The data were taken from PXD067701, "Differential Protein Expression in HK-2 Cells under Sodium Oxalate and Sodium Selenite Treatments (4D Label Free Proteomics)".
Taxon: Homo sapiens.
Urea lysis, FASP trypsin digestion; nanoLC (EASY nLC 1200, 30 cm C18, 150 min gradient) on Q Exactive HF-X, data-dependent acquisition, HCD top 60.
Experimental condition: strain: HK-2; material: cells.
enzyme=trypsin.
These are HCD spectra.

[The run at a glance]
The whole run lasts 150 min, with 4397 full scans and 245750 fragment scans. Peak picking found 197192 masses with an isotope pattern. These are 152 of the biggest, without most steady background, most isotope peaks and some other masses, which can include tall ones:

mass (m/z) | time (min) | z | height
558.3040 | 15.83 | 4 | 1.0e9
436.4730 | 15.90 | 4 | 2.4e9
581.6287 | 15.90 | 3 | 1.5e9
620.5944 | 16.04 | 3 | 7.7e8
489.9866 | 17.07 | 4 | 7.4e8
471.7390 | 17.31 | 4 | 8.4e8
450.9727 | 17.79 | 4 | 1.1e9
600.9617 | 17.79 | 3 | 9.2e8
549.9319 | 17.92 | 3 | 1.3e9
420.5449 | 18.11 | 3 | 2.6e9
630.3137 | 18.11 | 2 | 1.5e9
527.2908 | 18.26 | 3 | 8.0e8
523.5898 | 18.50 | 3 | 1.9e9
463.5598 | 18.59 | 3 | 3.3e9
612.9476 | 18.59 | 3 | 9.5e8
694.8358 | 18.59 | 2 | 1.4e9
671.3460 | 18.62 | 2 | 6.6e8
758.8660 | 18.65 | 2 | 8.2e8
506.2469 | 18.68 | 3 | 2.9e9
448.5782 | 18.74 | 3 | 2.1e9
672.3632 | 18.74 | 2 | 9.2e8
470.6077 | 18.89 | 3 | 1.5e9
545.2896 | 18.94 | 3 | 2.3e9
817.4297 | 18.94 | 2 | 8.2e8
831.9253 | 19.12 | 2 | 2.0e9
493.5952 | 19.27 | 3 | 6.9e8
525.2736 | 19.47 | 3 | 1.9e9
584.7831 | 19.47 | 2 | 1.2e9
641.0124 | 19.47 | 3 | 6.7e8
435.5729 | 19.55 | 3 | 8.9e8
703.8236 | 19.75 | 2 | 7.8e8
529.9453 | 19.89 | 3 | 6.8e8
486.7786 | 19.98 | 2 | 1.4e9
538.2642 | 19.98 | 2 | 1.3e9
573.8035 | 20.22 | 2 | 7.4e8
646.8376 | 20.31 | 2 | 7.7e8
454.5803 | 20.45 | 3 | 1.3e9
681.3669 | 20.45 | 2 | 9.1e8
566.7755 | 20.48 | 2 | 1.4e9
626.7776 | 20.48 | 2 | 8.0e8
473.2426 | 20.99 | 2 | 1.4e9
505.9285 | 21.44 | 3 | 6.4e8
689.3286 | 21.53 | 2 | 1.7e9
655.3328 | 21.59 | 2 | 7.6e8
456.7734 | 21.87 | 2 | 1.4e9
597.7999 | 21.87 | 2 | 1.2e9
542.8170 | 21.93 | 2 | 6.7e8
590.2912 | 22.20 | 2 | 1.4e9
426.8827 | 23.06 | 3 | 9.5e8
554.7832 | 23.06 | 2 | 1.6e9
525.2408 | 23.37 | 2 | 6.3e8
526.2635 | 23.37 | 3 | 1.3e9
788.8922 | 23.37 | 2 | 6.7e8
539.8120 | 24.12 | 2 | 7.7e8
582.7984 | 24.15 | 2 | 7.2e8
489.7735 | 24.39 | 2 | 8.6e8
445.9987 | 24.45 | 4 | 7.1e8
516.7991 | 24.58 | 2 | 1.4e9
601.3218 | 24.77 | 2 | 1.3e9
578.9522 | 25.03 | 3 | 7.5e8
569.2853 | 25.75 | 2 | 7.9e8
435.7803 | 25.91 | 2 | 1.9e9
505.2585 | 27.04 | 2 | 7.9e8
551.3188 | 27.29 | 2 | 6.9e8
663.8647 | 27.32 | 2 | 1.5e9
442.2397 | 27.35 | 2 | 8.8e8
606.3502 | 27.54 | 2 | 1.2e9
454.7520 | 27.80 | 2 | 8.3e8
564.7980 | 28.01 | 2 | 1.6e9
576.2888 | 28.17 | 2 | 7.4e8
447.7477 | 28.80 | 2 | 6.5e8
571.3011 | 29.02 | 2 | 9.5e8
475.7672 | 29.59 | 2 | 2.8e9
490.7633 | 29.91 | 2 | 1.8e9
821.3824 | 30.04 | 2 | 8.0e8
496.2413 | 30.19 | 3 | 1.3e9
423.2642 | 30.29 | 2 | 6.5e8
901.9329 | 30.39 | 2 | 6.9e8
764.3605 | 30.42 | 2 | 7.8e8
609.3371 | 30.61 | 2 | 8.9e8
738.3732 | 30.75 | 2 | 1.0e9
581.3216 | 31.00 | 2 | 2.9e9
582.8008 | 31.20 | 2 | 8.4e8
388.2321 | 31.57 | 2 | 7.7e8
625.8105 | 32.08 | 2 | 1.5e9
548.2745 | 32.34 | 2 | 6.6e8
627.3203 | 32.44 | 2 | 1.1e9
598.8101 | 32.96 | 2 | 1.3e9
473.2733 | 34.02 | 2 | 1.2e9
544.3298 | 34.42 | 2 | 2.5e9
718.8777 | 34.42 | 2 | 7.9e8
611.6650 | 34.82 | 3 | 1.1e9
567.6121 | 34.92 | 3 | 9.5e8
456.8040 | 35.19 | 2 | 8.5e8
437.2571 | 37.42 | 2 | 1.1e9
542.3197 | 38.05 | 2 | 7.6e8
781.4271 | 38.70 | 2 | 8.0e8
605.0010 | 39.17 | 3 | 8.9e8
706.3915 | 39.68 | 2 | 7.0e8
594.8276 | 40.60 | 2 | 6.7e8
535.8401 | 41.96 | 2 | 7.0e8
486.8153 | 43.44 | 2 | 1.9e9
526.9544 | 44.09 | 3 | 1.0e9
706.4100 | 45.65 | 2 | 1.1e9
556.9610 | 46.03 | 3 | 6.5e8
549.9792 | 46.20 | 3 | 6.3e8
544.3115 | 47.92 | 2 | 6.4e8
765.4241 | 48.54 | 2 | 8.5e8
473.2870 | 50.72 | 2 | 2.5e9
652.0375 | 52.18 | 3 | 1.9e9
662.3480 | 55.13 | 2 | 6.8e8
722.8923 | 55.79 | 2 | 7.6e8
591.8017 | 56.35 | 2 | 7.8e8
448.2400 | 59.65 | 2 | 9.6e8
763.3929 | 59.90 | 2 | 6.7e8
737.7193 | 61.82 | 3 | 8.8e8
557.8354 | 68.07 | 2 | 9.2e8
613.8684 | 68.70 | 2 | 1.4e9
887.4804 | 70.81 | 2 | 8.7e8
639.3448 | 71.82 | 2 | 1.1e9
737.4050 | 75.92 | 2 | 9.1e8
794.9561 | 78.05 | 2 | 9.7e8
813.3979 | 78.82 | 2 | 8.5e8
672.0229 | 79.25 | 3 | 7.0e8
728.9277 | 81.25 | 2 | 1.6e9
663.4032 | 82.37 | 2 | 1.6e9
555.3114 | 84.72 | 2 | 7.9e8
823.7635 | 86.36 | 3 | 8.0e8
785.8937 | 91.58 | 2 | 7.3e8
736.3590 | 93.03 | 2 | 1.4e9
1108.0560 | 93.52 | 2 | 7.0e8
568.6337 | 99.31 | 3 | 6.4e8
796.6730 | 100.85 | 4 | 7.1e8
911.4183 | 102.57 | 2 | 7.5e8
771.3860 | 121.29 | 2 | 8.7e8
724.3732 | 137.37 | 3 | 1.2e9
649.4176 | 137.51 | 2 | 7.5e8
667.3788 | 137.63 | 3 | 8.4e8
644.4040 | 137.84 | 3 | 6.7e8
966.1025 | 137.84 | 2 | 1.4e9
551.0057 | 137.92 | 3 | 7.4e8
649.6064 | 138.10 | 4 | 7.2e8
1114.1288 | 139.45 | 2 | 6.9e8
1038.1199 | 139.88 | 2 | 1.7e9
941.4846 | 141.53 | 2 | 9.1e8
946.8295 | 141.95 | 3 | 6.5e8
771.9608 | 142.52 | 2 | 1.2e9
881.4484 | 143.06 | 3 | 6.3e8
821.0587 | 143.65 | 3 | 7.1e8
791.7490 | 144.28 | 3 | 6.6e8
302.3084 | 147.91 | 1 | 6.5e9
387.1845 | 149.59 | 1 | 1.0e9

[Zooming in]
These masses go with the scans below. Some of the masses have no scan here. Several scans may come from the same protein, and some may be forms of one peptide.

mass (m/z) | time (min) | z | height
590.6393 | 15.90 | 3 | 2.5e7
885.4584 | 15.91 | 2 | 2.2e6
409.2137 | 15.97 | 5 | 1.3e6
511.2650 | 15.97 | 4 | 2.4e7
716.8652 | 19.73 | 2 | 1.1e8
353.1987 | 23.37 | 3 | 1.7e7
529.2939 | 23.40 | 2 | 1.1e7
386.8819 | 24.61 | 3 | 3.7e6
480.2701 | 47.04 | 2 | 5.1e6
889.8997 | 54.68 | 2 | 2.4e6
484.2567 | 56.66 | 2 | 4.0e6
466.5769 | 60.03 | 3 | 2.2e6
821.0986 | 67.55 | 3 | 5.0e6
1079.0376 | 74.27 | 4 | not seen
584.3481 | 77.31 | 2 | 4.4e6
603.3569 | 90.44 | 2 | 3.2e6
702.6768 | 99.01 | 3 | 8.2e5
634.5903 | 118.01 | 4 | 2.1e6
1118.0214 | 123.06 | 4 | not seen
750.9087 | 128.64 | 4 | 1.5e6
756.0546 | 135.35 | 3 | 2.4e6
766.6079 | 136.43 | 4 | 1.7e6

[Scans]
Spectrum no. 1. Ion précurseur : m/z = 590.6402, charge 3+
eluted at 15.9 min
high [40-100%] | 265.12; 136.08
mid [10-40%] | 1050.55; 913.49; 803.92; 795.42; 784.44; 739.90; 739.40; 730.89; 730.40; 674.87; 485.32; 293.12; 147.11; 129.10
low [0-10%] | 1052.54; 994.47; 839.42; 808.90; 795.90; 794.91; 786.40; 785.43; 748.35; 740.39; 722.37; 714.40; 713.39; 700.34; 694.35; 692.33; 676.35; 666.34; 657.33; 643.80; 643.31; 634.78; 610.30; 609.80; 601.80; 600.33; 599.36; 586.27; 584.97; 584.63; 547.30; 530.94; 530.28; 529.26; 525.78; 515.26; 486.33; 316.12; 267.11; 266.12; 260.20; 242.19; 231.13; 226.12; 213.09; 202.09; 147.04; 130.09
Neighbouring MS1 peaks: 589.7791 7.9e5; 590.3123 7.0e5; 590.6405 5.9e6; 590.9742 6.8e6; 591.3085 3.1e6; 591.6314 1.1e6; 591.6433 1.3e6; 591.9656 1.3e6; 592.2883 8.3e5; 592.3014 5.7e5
Top hit: YEEGLKHEANNPQLK (99%)
Ion assignments:
* 129.10 = y(1)-H2O
* 130.09 = y(1)-NH3
* 136.08 = imm. Y
* 147.11 = y(1)
* 226.12 = PQ internal
* 242.19 = y(2)-H2O
* 260.20 = y(2)
* 265.12 = a(2)
* 267.11 = HE internal
* 293.12 = b(2)
* 316.12 = EEG internal
* 485.32 = y(4)
* 525.78 = y(9)++
* 529.26 = b(9)++
* 584.63 = p-H2O+++
* 584.97 = p-NH3+++
* 586.27 = b(10)++
* 599.36 = y(5)
* 634.78 = b(11)-NH3++
* 643.31 = b(11)++
* 674.87 = y(12)++
* 730.40 = y(13)-H2O++
* 730.89 = y(13)-NH3++
* 739.40 = y(13)++
* 784.44 = y(7)
* 794.91 = y(14)-H2O++
* 795.42 = y(14)-NH3++
* 803.92 = y(14)++
* 839.42 = b(7)-H2O
* 913.49 = y(8)
* 1050.55 = y(9)

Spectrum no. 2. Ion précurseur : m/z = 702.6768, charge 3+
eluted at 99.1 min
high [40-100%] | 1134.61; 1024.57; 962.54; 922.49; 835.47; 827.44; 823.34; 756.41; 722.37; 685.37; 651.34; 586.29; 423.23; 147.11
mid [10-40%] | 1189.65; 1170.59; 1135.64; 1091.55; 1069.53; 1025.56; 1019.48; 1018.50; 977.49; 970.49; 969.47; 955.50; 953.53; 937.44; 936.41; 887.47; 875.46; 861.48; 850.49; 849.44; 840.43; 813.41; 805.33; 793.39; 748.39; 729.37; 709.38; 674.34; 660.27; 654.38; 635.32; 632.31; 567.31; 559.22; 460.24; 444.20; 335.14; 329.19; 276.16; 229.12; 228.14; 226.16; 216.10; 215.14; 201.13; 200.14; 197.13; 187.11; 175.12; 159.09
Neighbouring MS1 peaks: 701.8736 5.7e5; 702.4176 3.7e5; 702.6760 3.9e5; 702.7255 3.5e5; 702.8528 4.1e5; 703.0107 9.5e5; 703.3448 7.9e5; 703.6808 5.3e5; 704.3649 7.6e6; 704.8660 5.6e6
Top hit: DPTNMTYITNQAAVYFEK (99%)
Ion assignments:
* 147.11 = y(1)
* 276.16 = y(2)
* 329.19 = ITN internal
* 423.23 = y(3)
* 559.22 = b(5)
* 586.29 = y(4)
* 660.27 = b(6)
* 685.37 = y(5)
* 756.41 = y(6)
* 805.33 = b(7)-H2O
* 823.34 = b(7)
* 827.44 = y(7)
* 936.41 = b(8)
* 955.50 = y(8)
* 1019.48 = b(9)-H2O
* 1069.53 = y(9)
* 1170.59 = y(10)

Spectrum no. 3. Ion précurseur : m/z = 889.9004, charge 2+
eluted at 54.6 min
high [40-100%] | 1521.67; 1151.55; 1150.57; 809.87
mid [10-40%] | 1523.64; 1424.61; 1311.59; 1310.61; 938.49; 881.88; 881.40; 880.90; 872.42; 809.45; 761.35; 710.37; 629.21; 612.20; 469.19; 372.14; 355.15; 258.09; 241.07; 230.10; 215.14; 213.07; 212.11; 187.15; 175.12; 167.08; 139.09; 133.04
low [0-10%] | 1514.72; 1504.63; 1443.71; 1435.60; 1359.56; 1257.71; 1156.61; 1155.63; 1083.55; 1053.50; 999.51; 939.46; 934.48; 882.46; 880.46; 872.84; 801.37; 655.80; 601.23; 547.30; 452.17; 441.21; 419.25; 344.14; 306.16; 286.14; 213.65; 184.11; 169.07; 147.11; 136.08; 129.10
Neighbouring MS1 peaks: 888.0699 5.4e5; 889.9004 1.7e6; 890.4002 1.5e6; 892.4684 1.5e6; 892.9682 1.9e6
Top hit: C[Carbamidomethyl]PPNC[Carbamidomethyl]PDEVYQLMR (99%)
Ion assignments:
* 133.04 = a(1)
* 136.08 = imm. Y
* 175.12 = y(1)
* 230.10 = a(2)
* 258.09 = b(2)
* 306.16 = y(2)
* 355.15 = b(3)
* 372.14 = PNC[Carbamidomethyl] internal
* 419.25 = y(3)
* 441.21 = PDEV internal
* 452.17 = b(4)-NH3
* 469.19 = b(4)
* 547.30 = y(4)
* 612.20 = b(5)-NH3
* 629.21 = b(5)
* 655.80 = y(10)++
* 710.37 = y(5)
* 761.35 = y(12)++
* 801.37 = y(13)-NH3++
* 809.45 = y(6)
* 809.87 = y(13)++
* 880.90 = p-H2O++
* 881.40 = p-H2O++ isotope
* 938.49 = y(7)
* 1053.50 = y(8)
* 1150.57 = y(9)
* 1310.61 = y(10)
* 1424.61 = y(11)
* 1504.63 = y(12)-NH3
* 1521.67 = y(12)

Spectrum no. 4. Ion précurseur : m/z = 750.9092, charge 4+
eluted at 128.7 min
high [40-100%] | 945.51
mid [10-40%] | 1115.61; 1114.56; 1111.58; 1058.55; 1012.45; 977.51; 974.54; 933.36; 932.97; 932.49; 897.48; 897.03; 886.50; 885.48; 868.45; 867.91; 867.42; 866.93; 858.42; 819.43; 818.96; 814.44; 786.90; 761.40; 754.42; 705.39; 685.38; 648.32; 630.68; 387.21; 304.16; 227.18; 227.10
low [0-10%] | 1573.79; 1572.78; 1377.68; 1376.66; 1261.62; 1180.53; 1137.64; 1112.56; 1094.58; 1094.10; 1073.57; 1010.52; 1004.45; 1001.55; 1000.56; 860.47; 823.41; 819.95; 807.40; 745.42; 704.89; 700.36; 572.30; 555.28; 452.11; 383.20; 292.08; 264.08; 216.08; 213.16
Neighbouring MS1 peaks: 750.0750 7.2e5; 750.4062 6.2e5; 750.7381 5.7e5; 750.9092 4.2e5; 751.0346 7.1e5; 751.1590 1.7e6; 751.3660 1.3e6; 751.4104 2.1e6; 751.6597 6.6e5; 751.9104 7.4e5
Top hit: KTEVNLEAPEPGVEVIFYLSDREPLR (90%)
Ion assignments:
* 383.20 = EPGV internal
* 555.28 = b(5)-NH3
* 572.30 = b(5)
* 630.68 = y(16)+++
* 685.38 = b(6)
* 704.89 = y(11)++
* 705.39 = y(11)++ isotope
* 745.42 = y(12)-H2O++
* 754.42 = y(12)++
* 814.44 = b(7)
* 818.96 = y(13)++
* 868.45 = b(8)-NH3
* 885.48 = b(8)
* 945.51 = y(16)++
* 1058.55 = y(18)++
* 1094.10 = y(19)++
* 1111.58 = b(10)
* 1377.68 = y(24)-NH3++

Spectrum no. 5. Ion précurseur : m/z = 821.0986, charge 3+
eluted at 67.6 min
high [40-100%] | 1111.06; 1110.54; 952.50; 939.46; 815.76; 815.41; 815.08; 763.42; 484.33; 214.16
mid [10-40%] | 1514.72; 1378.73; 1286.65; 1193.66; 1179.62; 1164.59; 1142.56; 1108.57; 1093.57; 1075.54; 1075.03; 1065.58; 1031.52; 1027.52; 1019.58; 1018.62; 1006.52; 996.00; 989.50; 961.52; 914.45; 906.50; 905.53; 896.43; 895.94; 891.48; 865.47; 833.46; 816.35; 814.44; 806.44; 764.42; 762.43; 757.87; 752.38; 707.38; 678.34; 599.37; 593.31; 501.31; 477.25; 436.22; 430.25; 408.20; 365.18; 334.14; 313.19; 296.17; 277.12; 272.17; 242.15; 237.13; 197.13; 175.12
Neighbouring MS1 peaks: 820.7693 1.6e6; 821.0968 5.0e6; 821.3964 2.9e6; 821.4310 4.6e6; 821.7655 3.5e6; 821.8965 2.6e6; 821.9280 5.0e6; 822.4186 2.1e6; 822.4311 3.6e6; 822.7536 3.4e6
Top hit: QLASALSYLEDKDLVHGNVC[Carbamidomethyl]TK (99%)
Ion assignments:
* 214.16 = a(2)
* 242.15 = b(2)
* 296.17 = b(3)-NH3
* 313.19 = b(3)
* 408.20 = y(3)
* 678.34 = y(6)
* 757.87 = y(13)++
* 815.08 = p-H2O+++
* 815.41 = p-NH3+++
* 895.94 = y(15)++
* 896.43 = y(8)-H2O
* 914.45 = y(8)
* 939.46 = y(16)++
* 996.00 = y(17)++
* 1027.52 = y(9)
* 1031.52 = y(18)++
* 1075.03 = y(19)++
* 1110.54 = y(20)++
* 1142.56 = y(10)
* 1514.72 = y(13)

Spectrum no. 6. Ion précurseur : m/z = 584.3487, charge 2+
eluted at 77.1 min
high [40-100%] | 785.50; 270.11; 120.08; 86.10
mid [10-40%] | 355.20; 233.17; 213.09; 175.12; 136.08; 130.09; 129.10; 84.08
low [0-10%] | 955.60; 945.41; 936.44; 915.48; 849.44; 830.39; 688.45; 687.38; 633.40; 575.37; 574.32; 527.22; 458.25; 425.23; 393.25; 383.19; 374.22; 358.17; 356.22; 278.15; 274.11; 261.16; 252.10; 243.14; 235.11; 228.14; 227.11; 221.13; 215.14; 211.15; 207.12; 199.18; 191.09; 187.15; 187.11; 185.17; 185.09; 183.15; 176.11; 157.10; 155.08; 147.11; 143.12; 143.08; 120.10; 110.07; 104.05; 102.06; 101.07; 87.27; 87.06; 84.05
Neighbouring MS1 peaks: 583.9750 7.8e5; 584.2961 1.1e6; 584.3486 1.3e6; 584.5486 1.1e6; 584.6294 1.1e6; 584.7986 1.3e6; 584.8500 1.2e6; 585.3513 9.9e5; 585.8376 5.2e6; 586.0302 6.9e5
Top hit: DPGIPITVLSR (95%)
Ion assignments:
* 86.10 = imm. L/I
* 155.08 = PG internal
* 175.12 = y(1)
* 183.15 = IP-CO internal
* 185.09 = a(2)
* 187.15 = IT-CO internal
* 211.15 = IP internal
* 213.09 = b(2)
* 215.14 = IT internal
* 252.10 = b(3)-H2O
* 270.11 = b(3)
* 355.20 = a(4)
* 383.19 = b(4)
* 393.25 = y(7)++
* 688.45 = y(6)
* 785.50 = y(7)
* 955.60 = y(9)

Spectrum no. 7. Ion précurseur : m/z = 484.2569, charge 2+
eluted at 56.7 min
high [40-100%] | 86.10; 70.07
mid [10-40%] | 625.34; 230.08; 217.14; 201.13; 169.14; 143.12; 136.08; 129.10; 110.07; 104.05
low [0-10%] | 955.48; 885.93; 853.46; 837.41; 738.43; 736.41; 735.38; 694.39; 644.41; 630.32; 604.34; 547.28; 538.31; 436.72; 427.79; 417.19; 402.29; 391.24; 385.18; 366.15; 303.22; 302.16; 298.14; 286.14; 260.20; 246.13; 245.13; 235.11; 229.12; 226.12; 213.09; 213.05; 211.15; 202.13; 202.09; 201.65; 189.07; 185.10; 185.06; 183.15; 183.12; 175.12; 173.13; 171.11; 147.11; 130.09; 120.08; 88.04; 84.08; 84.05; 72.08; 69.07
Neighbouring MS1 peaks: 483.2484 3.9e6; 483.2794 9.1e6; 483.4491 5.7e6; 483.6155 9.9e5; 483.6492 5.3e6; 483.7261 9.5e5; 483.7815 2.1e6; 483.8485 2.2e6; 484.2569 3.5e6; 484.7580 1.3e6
Top hit: DNISFMLK (98%)
Ion assignments:
* 84.08 = imm. K-NH3
* 86.10 = imm. L/I
* 88.04 = a(1)
* 104.05 = imm. M
* 120.08 = imm. F
* 129.10 = y(1)-H2O
* 130.09 = y(1)-NH3
* 147.11 = y(1)
* 173.13 = IS-CO internal
* 183.12 = IS-H2O internal
* 201.13 = IS internal
* 202.09 = a(2)
* 202.13 = IS internal isotope
* 213.05 = b(2)-NH3
* 217.14 = ML-CO internal
* 230.08 = b(2)
* 245.13 = ML internal
* 260.20 = y(2)
* 366.15 = SFM internal
* 391.24 = y(3)
* 538.31 = y(4)
* 625.34 = y(5)
* 738.43 = y(6)

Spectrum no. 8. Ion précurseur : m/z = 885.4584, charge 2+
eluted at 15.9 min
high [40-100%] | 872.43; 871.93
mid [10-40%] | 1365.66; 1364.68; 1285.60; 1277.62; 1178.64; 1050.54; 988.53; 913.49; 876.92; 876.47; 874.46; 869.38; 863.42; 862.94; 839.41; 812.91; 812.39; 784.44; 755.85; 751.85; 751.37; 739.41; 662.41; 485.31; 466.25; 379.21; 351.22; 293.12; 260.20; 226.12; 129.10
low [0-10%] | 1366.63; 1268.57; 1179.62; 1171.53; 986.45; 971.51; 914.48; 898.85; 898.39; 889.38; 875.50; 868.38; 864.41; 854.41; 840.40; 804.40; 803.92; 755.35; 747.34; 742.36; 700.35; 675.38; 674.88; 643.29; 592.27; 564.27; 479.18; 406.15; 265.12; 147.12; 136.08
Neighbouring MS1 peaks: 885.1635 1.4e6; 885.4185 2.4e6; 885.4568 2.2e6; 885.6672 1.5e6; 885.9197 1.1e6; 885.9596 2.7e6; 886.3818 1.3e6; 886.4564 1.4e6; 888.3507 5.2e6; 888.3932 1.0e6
Same neutral mass as scan 1, in a different charge state and at about the same time. Shared peaks include that scan's y(2), y(4), y(7), y(8), y(9), y(12)++, y(13)++ and y(14)++.
Top hit: YEEGLKHEANNPQLK (99%)
Ion assignments:
* 129.10 = y(1)-H2O
* 136.08 = imm. Y
* 147.12 = y(1)
* 260.20 = y(2)
* 265.12 = a(2)
* 293.12 = b(2)
* 479.18 = b(4)
* 485.31 = y(4)
* 564.27 = a(5)
* 592.27 = b(5)
* 643.29 = b(11)++
* 674.88 = y(12)++
* 675.38 = y(12)++ isotope
* 739.41 = y(13)++
* 747.34 = b(13)-NH3++
* 755.85 = b(13)++
* 784.44 = y(7)
* 803.92 = y(14)++
* 812.39 = b(14)++
* 839.41 = b(7)-H2O
* 840.40 = b(7)-NH3
* 876.92 = p-NH3++
* 913.49 = y(8)
* 986.45 = b(8)
* 1050.54 = y(9)
* 1171.53 = b(10)
* 1178.64 = y(10)
* 1268.57 = b(11)-NH3
* 1285.60 = b(11)

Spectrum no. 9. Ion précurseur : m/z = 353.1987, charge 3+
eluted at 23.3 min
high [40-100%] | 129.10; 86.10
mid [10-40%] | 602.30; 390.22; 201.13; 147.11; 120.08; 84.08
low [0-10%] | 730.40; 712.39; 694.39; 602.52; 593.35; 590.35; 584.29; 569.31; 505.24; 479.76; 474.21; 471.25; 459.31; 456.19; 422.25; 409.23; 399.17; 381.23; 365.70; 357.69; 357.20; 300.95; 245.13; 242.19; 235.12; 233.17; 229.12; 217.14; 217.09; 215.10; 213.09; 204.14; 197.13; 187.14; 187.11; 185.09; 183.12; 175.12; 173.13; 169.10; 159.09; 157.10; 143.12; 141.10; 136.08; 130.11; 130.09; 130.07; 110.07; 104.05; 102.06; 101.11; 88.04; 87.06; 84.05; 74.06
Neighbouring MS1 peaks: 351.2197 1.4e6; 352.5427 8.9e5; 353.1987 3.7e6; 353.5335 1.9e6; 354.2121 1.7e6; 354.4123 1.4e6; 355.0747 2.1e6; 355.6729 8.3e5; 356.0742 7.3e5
Top hit: VDLKPDWGK (99%)
Ion assignments:
* 74.06 = y(1)++
* 84.08 = imm. K-NH3
* 86.10 = imm. L/I
* 88.04 = imm. D
* 101.11 = imm. K
* 129.10 = y(1)-H2O
* 130.09 = y(1)-NH3
* 147.11 = y(1)
* 159.09 = imm. W
* 187.11 = a(2)
* 204.14 = y(2)
* 215.10 = b(2)
* 365.70 = y(6)++
* 390.22 = y(3)
* 399.17 = PDW internal
* 422.25 = y(7)++
* 456.19 = PDWG internal
* 471.25 = y(8)-NH3++
* 479.76 = y(8)++
* 505.24 = y(4)
* 584.29 = y(5)-H2O
* 602.30 = y(5)
* 712.39 = y(6)-H2O
* 730.40 = y(6)

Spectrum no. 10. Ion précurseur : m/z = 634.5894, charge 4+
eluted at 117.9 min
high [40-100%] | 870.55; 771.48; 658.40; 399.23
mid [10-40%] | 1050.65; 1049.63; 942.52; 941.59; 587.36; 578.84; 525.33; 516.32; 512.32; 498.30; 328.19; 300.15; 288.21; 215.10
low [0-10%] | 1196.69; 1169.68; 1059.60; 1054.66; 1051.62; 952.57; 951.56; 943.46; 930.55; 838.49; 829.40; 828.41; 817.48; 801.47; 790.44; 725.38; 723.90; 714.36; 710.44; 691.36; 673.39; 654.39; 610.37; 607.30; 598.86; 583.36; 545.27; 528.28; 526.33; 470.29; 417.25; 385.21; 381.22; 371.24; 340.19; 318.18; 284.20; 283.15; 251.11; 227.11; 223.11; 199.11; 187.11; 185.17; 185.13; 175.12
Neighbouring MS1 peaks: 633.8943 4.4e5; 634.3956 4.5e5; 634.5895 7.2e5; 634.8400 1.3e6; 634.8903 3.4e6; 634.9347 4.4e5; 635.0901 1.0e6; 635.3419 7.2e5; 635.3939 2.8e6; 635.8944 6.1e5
Top hit: IREEWNNFSYFPEITHIVIK (90%)
Ion assignments:
* 340.19 = PEI internal
* 371.24 = a(3)
* 381.22 = b(3)-H2O
* 399.23 = b(3)
* 516.32 = y(9)-H2O++
* 525.33 = y(9)++
* 528.28 = b(4)
* 545.27 = b(8)++
* 598.86 = y(10)++
* 714.36 = b(5)
* 723.90 = y(12)++
* 828.41 = b(6)
* 952.57 = y(8)
* 1049.63 = y(9)
* 1196.69 = y(10)

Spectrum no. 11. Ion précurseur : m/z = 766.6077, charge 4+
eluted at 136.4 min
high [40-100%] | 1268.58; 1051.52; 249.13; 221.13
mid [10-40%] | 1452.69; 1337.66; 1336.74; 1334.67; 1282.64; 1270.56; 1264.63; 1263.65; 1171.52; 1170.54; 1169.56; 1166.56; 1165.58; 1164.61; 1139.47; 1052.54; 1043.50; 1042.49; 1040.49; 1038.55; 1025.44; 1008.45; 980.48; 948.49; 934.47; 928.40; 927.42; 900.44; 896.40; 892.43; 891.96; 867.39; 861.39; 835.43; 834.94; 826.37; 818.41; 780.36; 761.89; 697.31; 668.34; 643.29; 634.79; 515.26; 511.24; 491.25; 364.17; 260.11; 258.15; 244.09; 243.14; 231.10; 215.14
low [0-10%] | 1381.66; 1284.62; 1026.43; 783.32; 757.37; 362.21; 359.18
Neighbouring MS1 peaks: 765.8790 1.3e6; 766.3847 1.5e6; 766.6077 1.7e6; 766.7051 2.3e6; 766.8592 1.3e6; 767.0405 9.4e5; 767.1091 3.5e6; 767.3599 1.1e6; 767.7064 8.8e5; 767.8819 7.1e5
Top hit: TEQDGHDIENEC[Carbamidomethyl]LGMAVLAISHYAMMK (90%)
Ion assignments:
* 231.10 = b(2)
* 643.29 = y(5)
* 761.89 = y(14)++
* 780.36 = y(6)
* 867.39 = y(7)
* 896.40 = b(8)
* 980.48 = y(8)
* 1025.44 = b(9)
* 1042.49 = b(19)++
* 1051.52 = y(9)
* 1139.47 = b(10)
* 1164.61 = y(10)

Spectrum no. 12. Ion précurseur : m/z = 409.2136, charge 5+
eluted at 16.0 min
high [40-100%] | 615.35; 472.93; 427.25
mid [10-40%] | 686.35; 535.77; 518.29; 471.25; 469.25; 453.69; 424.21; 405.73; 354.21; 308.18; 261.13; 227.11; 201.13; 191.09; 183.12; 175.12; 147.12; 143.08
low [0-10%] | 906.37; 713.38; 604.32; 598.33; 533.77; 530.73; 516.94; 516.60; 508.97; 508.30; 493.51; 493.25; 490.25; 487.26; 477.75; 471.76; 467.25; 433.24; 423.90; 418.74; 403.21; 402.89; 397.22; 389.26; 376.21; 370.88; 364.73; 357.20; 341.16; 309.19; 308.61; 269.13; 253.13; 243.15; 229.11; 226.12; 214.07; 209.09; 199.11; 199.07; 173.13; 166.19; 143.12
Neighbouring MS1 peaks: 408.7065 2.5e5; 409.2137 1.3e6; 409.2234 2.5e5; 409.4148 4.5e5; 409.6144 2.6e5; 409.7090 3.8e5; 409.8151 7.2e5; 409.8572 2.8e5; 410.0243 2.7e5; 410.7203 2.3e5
Top hit: KETKPEPMEEDLPENKK (99%)
Ion assignments:
* 147.12 = y(1)
* 308.18 = y(5)++
* 357.20 = b(6)++
* 364.73 = y(6)++
* 389.26 = y(3)
* 397.22 = b(7)-NH3++
* 405.73 = b(7)++
* 469.25 = PENK internal
* 471.25 = b(8)++
* 477.75 = y(8)-H2O++
* 535.77 = b(9)++
* 598.33 = y(5)-NH3
* 615.35 = y(5)
* 713.38 = b(6)

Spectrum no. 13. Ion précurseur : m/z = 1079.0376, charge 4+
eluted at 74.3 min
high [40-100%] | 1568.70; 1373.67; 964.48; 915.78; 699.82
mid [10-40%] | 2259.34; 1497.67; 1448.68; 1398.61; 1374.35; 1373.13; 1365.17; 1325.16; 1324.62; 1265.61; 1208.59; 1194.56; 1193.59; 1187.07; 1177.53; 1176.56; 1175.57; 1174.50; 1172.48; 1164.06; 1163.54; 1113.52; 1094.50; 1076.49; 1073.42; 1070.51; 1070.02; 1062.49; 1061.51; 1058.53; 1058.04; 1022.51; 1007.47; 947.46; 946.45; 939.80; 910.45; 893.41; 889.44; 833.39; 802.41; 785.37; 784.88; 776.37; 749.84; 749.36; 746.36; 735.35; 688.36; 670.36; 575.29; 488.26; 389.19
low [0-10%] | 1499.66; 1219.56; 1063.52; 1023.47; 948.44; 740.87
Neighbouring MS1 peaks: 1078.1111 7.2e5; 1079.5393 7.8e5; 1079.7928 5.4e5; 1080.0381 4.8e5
Top hit: LTADAHHYLC[Carbamidomethyl]TDVAPPLIVHNIQNGC[Carbamidomethyl]HGPIC[Carbamidomethyl]TEYAINK (60%)
Ion assignments:
* 699.82 = b(12)++
* 746.36 = b(7)
* 749.36 = b(13)++
* 784.88 = b(14)++
* 785.37 = b(14)++ isotope
* 833.39 = b(15)++
* 915.78 = y(24)+++
* 1022.51 = b(9)
* 1113.52 = y(19)++
* 1208.59 = y(10)
* 1265.61 = y(11)
* 1398.61 = b(12)
* 1497.67 = b(13)
* 1568.70 = b(14)

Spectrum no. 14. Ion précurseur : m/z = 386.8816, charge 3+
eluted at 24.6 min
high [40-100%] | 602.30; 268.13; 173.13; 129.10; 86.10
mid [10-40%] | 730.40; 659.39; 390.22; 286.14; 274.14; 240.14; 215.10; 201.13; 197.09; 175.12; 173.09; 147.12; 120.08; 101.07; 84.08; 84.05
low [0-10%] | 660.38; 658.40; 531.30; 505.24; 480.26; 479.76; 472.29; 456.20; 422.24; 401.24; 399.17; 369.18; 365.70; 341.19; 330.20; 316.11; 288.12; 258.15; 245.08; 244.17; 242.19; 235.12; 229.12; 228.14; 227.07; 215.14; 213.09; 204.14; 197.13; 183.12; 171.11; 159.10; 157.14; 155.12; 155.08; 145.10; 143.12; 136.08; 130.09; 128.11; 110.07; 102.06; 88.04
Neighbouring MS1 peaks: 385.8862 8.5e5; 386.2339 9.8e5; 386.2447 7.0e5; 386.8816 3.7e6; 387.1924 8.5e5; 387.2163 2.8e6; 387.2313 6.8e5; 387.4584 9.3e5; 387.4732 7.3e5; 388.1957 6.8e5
Compared with scan 9, the neutral mass is about 101.05 Da heavier. Shared peaks include scan 9's y(2), y(3), y(4), y(5), y(6), y(6)++, y(7)++ and y(8)++.
Top hit: TVDLKPDWGK (99%)
Ion assignments:
* 84.08 = imm. K-NH3
* 86.10 = imm. L/I
* 88.04 = imm. D
* 129.10 = y(1)-H2O
* 130.09 = y(1)-NH3
* 147.12 = y(1)
* 159.10 = imm. W
* 173.13 = a(2)
* 183.12 = b(2)-H2O
* 201.13 = b(2)
* 204.14 = y(2)
* 365.70 = y(6)++
* 390.22 = y(3)
* 399.17 = PDW internal
* 422.24 = y(7)++
* 479.76 = y(8)++
* 505.24 = y(4)
* 602.30 = y(5)
* 730.40 = y(6)

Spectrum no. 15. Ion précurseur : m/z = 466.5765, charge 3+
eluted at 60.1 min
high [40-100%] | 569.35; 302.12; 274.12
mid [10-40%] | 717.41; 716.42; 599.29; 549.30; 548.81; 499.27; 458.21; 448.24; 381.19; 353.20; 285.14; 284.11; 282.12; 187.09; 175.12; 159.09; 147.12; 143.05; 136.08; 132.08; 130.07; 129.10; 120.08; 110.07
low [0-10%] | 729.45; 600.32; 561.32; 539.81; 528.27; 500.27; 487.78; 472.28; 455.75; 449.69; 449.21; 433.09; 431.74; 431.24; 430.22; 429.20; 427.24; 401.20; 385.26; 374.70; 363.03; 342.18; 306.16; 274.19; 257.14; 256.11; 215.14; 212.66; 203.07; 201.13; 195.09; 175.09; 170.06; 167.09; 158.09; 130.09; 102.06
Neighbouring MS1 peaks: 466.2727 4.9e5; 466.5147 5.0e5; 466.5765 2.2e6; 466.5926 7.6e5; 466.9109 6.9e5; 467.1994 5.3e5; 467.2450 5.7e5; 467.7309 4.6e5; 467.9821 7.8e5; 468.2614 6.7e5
Top hit: DWVSGHFPSPIR (99%)
Ion assignments:
* 110.07 = imm. H
* 120.08 = imm. F
* 159.09 = imm. W
* 175.12 = y(1)
* 195.09 = GH internal
* 257.14 = HF-CO internal
* 274.12 = a(2)
* 282.12 = SGH internal
* 284.11 = b(2)-H2O
* 285.14 = HF internal
* 302.12 = b(2)
* 385.26 = y(3)
* 427.24 = y(7)++
* 455.75 = y(8)++
* 499.27 = y(9)++
* 539.81 = y(10)-H2O++
* 548.81 = y(10)++
* 569.35 = y(5)
* 716.42 = y(6)

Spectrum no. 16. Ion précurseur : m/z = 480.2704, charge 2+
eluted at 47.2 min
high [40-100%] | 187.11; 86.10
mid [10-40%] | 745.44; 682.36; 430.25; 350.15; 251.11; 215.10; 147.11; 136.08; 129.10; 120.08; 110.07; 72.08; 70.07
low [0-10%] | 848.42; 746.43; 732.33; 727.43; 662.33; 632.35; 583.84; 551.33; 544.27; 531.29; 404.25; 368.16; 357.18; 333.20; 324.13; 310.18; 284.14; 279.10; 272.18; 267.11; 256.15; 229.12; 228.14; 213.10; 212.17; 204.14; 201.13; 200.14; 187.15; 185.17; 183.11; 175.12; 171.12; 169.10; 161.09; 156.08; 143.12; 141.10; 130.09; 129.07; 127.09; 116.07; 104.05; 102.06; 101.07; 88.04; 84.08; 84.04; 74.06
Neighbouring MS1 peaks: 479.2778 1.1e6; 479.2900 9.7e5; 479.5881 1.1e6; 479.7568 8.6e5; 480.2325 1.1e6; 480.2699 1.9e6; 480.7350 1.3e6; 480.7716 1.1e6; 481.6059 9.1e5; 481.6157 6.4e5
Top hit: DVLTTPWK (99%)
Ion assignments:
* 70.07 = imm. P
* 72.08 = imm. V
* 74.06 = imm. T
* 84.08 = imm. K-NH3
* 86.10 = imm. L/I
* 88.04 = a(1)
* 129.10 = y(1)-H2O
* 130.09 = y(1)-NH3
* 147.11 = y(1)
* 187.11 = a(2)
* 215.10 = b(2)
* 256.15 = PW-CO internal
* 284.14 = PW internal
* 310.18 = b(3)-H2O
* 333.20 = y(2)
* 430.25 = y(3)
* 531.29 = y(4)
* 632.35 = y(5)
* 727.43 = y(6)-H2O
* 745.44 = y(6)

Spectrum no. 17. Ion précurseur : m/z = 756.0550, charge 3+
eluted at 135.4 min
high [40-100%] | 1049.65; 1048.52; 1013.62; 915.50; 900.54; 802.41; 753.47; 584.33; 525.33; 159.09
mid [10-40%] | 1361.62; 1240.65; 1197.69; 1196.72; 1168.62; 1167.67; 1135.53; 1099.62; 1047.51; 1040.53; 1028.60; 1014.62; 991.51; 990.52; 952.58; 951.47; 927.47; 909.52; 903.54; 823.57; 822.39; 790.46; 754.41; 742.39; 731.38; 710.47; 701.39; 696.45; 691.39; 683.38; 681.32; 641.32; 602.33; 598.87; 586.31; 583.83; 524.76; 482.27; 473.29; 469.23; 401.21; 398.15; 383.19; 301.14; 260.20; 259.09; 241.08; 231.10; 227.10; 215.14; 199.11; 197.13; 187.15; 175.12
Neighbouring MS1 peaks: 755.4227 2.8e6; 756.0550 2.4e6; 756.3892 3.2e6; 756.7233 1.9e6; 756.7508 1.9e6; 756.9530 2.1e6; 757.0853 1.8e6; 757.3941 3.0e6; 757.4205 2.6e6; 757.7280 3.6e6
Compared with scan 10, the neutral mass is about 269.19 Da lighter. Recurring here: scan 10's y(8), y(9), y(9)++ and y(10)++. Shifted by that mass: scan 10's b(4) to 259.09 (b(2) here).
Top hit: EEWNNFSYFPEITHIVIK (90%)
Ion assignments:
* 159.09 = imm. W
* 231.10 = a(2)
* 241.08 = b(2)-H2O
* 259.09 = b(2)
* 260.20 = y(2)
* 525.33 = y(9)++
* 598.87 = y(10)++
* 710.47 = y(6)
* 952.58 = y(8)
* 1049.65 = y(9)
* 1196.72 = y(10)

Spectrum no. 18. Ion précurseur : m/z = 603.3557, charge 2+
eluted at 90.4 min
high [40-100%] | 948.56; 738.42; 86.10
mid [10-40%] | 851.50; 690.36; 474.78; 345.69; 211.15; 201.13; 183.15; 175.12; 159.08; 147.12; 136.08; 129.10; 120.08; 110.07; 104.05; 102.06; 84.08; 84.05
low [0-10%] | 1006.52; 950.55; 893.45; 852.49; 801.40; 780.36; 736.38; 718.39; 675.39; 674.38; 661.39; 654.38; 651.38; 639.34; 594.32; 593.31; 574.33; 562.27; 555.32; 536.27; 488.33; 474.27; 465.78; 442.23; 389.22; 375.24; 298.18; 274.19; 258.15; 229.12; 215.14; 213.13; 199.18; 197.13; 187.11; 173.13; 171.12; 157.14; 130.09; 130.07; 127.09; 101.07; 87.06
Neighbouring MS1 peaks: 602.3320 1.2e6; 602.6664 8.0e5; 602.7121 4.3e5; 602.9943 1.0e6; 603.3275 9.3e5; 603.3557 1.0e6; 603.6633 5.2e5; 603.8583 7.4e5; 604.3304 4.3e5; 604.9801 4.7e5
Top hit: TGVPLSYLLSR (99%)
Ion assignments:
* 86.10 = imm. L/I
* 136.08 = imm. Y
* 159.08 = b(2)
* 173.13 = LS-CO internal
* 175.12 = y(1)
* 183.15 = PL-CO internal
* 197.13 = VP internal
* 201.13 = LS internal
* 211.15 = PL internal
* 258.15 = b(3)
* 375.24 = y(3)
* 465.78 = y(8)-H2O++
* 474.78 = y(8)++
* 488.33 = y(4)
* 555.32 = b(6)
* 574.33 = PLSYL internal
* 651.38 = y(5)
* 718.39 = b(7)
* 738.42 = y(6)
* 851.50 = y(7)
* 948.56 = y(8)

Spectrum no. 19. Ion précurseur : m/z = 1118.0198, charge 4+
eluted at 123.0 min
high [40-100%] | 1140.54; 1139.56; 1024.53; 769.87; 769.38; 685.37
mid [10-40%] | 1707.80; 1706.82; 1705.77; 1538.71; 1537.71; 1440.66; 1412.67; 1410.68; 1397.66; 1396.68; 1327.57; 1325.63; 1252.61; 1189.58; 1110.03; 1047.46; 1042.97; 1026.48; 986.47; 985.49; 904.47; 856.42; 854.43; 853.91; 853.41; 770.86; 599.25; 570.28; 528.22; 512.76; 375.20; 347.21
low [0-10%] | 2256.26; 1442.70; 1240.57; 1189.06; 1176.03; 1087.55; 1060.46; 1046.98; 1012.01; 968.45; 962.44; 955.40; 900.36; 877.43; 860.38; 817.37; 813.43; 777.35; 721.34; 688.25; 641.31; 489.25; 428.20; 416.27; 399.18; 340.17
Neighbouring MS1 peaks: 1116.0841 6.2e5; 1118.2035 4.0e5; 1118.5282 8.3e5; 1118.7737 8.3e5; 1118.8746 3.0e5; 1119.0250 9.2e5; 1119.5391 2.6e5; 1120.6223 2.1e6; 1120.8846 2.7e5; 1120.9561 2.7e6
Top hit: AFGVTDEGFSVC[Carbamidomethyl]C[Carbamidomethyl]HIHGFAPYFYTPAPPGFGPEHMGDLQR (90%)
Ion assignments:
* 347.21 = a(4)
* 375.20 = b(4)
* 416.27 = y(3)
* 570.28 = y(10)++
* 769.38 = y(14)++
* 769.87 = y(14)++ isotope
* 777.35 = b(8)
* 853.41 = y(16)++
* 853.91 = y(16)++ isotope
* 856.42 = y(7)
* 968.45 = y(8)-NH3
* 985.49 = y(18)++
* 1046.98 = b(19)++
* 1139.56 = y(10)
* 1140.54 = y(20)++
* 1189.06 = y(21)++
* 1325.63 = y(12)-H2O
* 1440.66 = y(13)
* 1442.70 = y(26)-H2O++
* 1537.71 = y(14)
* 1538.71 = y(14) isotope

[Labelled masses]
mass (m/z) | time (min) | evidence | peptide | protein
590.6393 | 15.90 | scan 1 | YEEGLKHEANNPQLK | STIP1
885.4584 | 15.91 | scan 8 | YEEGLKHEANNPQLK | STIP1
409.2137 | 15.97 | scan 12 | KETKPEPMEEDLPENKK | STIP1
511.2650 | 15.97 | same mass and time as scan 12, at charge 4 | KETKPEPMEEDLPENKK | STIP1
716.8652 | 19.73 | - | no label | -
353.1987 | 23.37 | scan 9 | VDLKPDWGK | STIP1
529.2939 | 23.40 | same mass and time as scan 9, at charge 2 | VDLKPDWGK | STIP1
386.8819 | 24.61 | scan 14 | TVDLKPDWGK | STIP1
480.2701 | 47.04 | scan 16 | DVLTTPWK | JAK1
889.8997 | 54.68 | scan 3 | C[Carbamidomethyl]PPNC[Carbamidomethyl]PDEVYQLMR | JAK1
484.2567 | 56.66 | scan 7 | DNISFMLK | JAK1
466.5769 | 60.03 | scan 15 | DWVSGHFPSPIR | POLD1
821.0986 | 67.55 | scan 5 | QLASALSYLEDKDLVHGNVC[Carbamidomethyl]TK | JAK1
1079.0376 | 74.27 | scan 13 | LTADAHHYLC[Carbamidomethyl]TDVAPPLIVHNIQNGC[Carbamidomethyl]HGPIC[Carbamidomethyl]TEYAINK (uncertain) | JAK1, if the peptide is right
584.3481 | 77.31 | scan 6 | DPGIPITVLSR | JAK1
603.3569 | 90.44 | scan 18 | TGVPLSYLLSR | POLD1
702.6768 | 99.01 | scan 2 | DPTNMTYITNQAAVYFEK | STIP1
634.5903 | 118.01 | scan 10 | IREEWNNFSYFPEITHIVIK | JAK1
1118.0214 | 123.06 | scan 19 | AFGVTDEGFSVC[Carbamidomethyl]C[Carbamidomethyl]HIHGFAPYFYTPAPPGFGPEHMGDLQR | POLD1
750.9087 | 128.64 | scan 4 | KTEVNLEAPEPGVEVIFYLSDREPLR | JAK1
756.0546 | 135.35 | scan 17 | EEWNNFSYFPEITHIVIK | JAK1
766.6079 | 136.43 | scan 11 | TEQDGHDIENEC[Carbamidomethyl]LGMAVLAISHYAMMK | JAK1

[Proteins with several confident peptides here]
- Scans 1, 2, 8, 9, 12 and 14: 5 peptides of Stress-induced-phosphoprotein 1 (STIP1, P31948). These scans cover residues 64-73, 95-109, 207-223 and 255-272 of its 543 residues.
- Scans 3, 4, 5, 6, 7, 10, 11, 16 and 17: 9 peptides of Tyrosine-protein kinase JAK1 (JAK1, P23458). These scans cover residues 24-49, 178-204, 359-378, 534-541, 684-691, 697-718, 739-749 and 1116-1129 of its 1154 residues. Scan 13 may belong here too.
- Scans 15, 18 and 19: 3 peptides of DNA polymerase delta catalytic subunit (POLD1, P28340). These scans cover residues 127-166, 539-549 and 780-791 of its 1107 residues.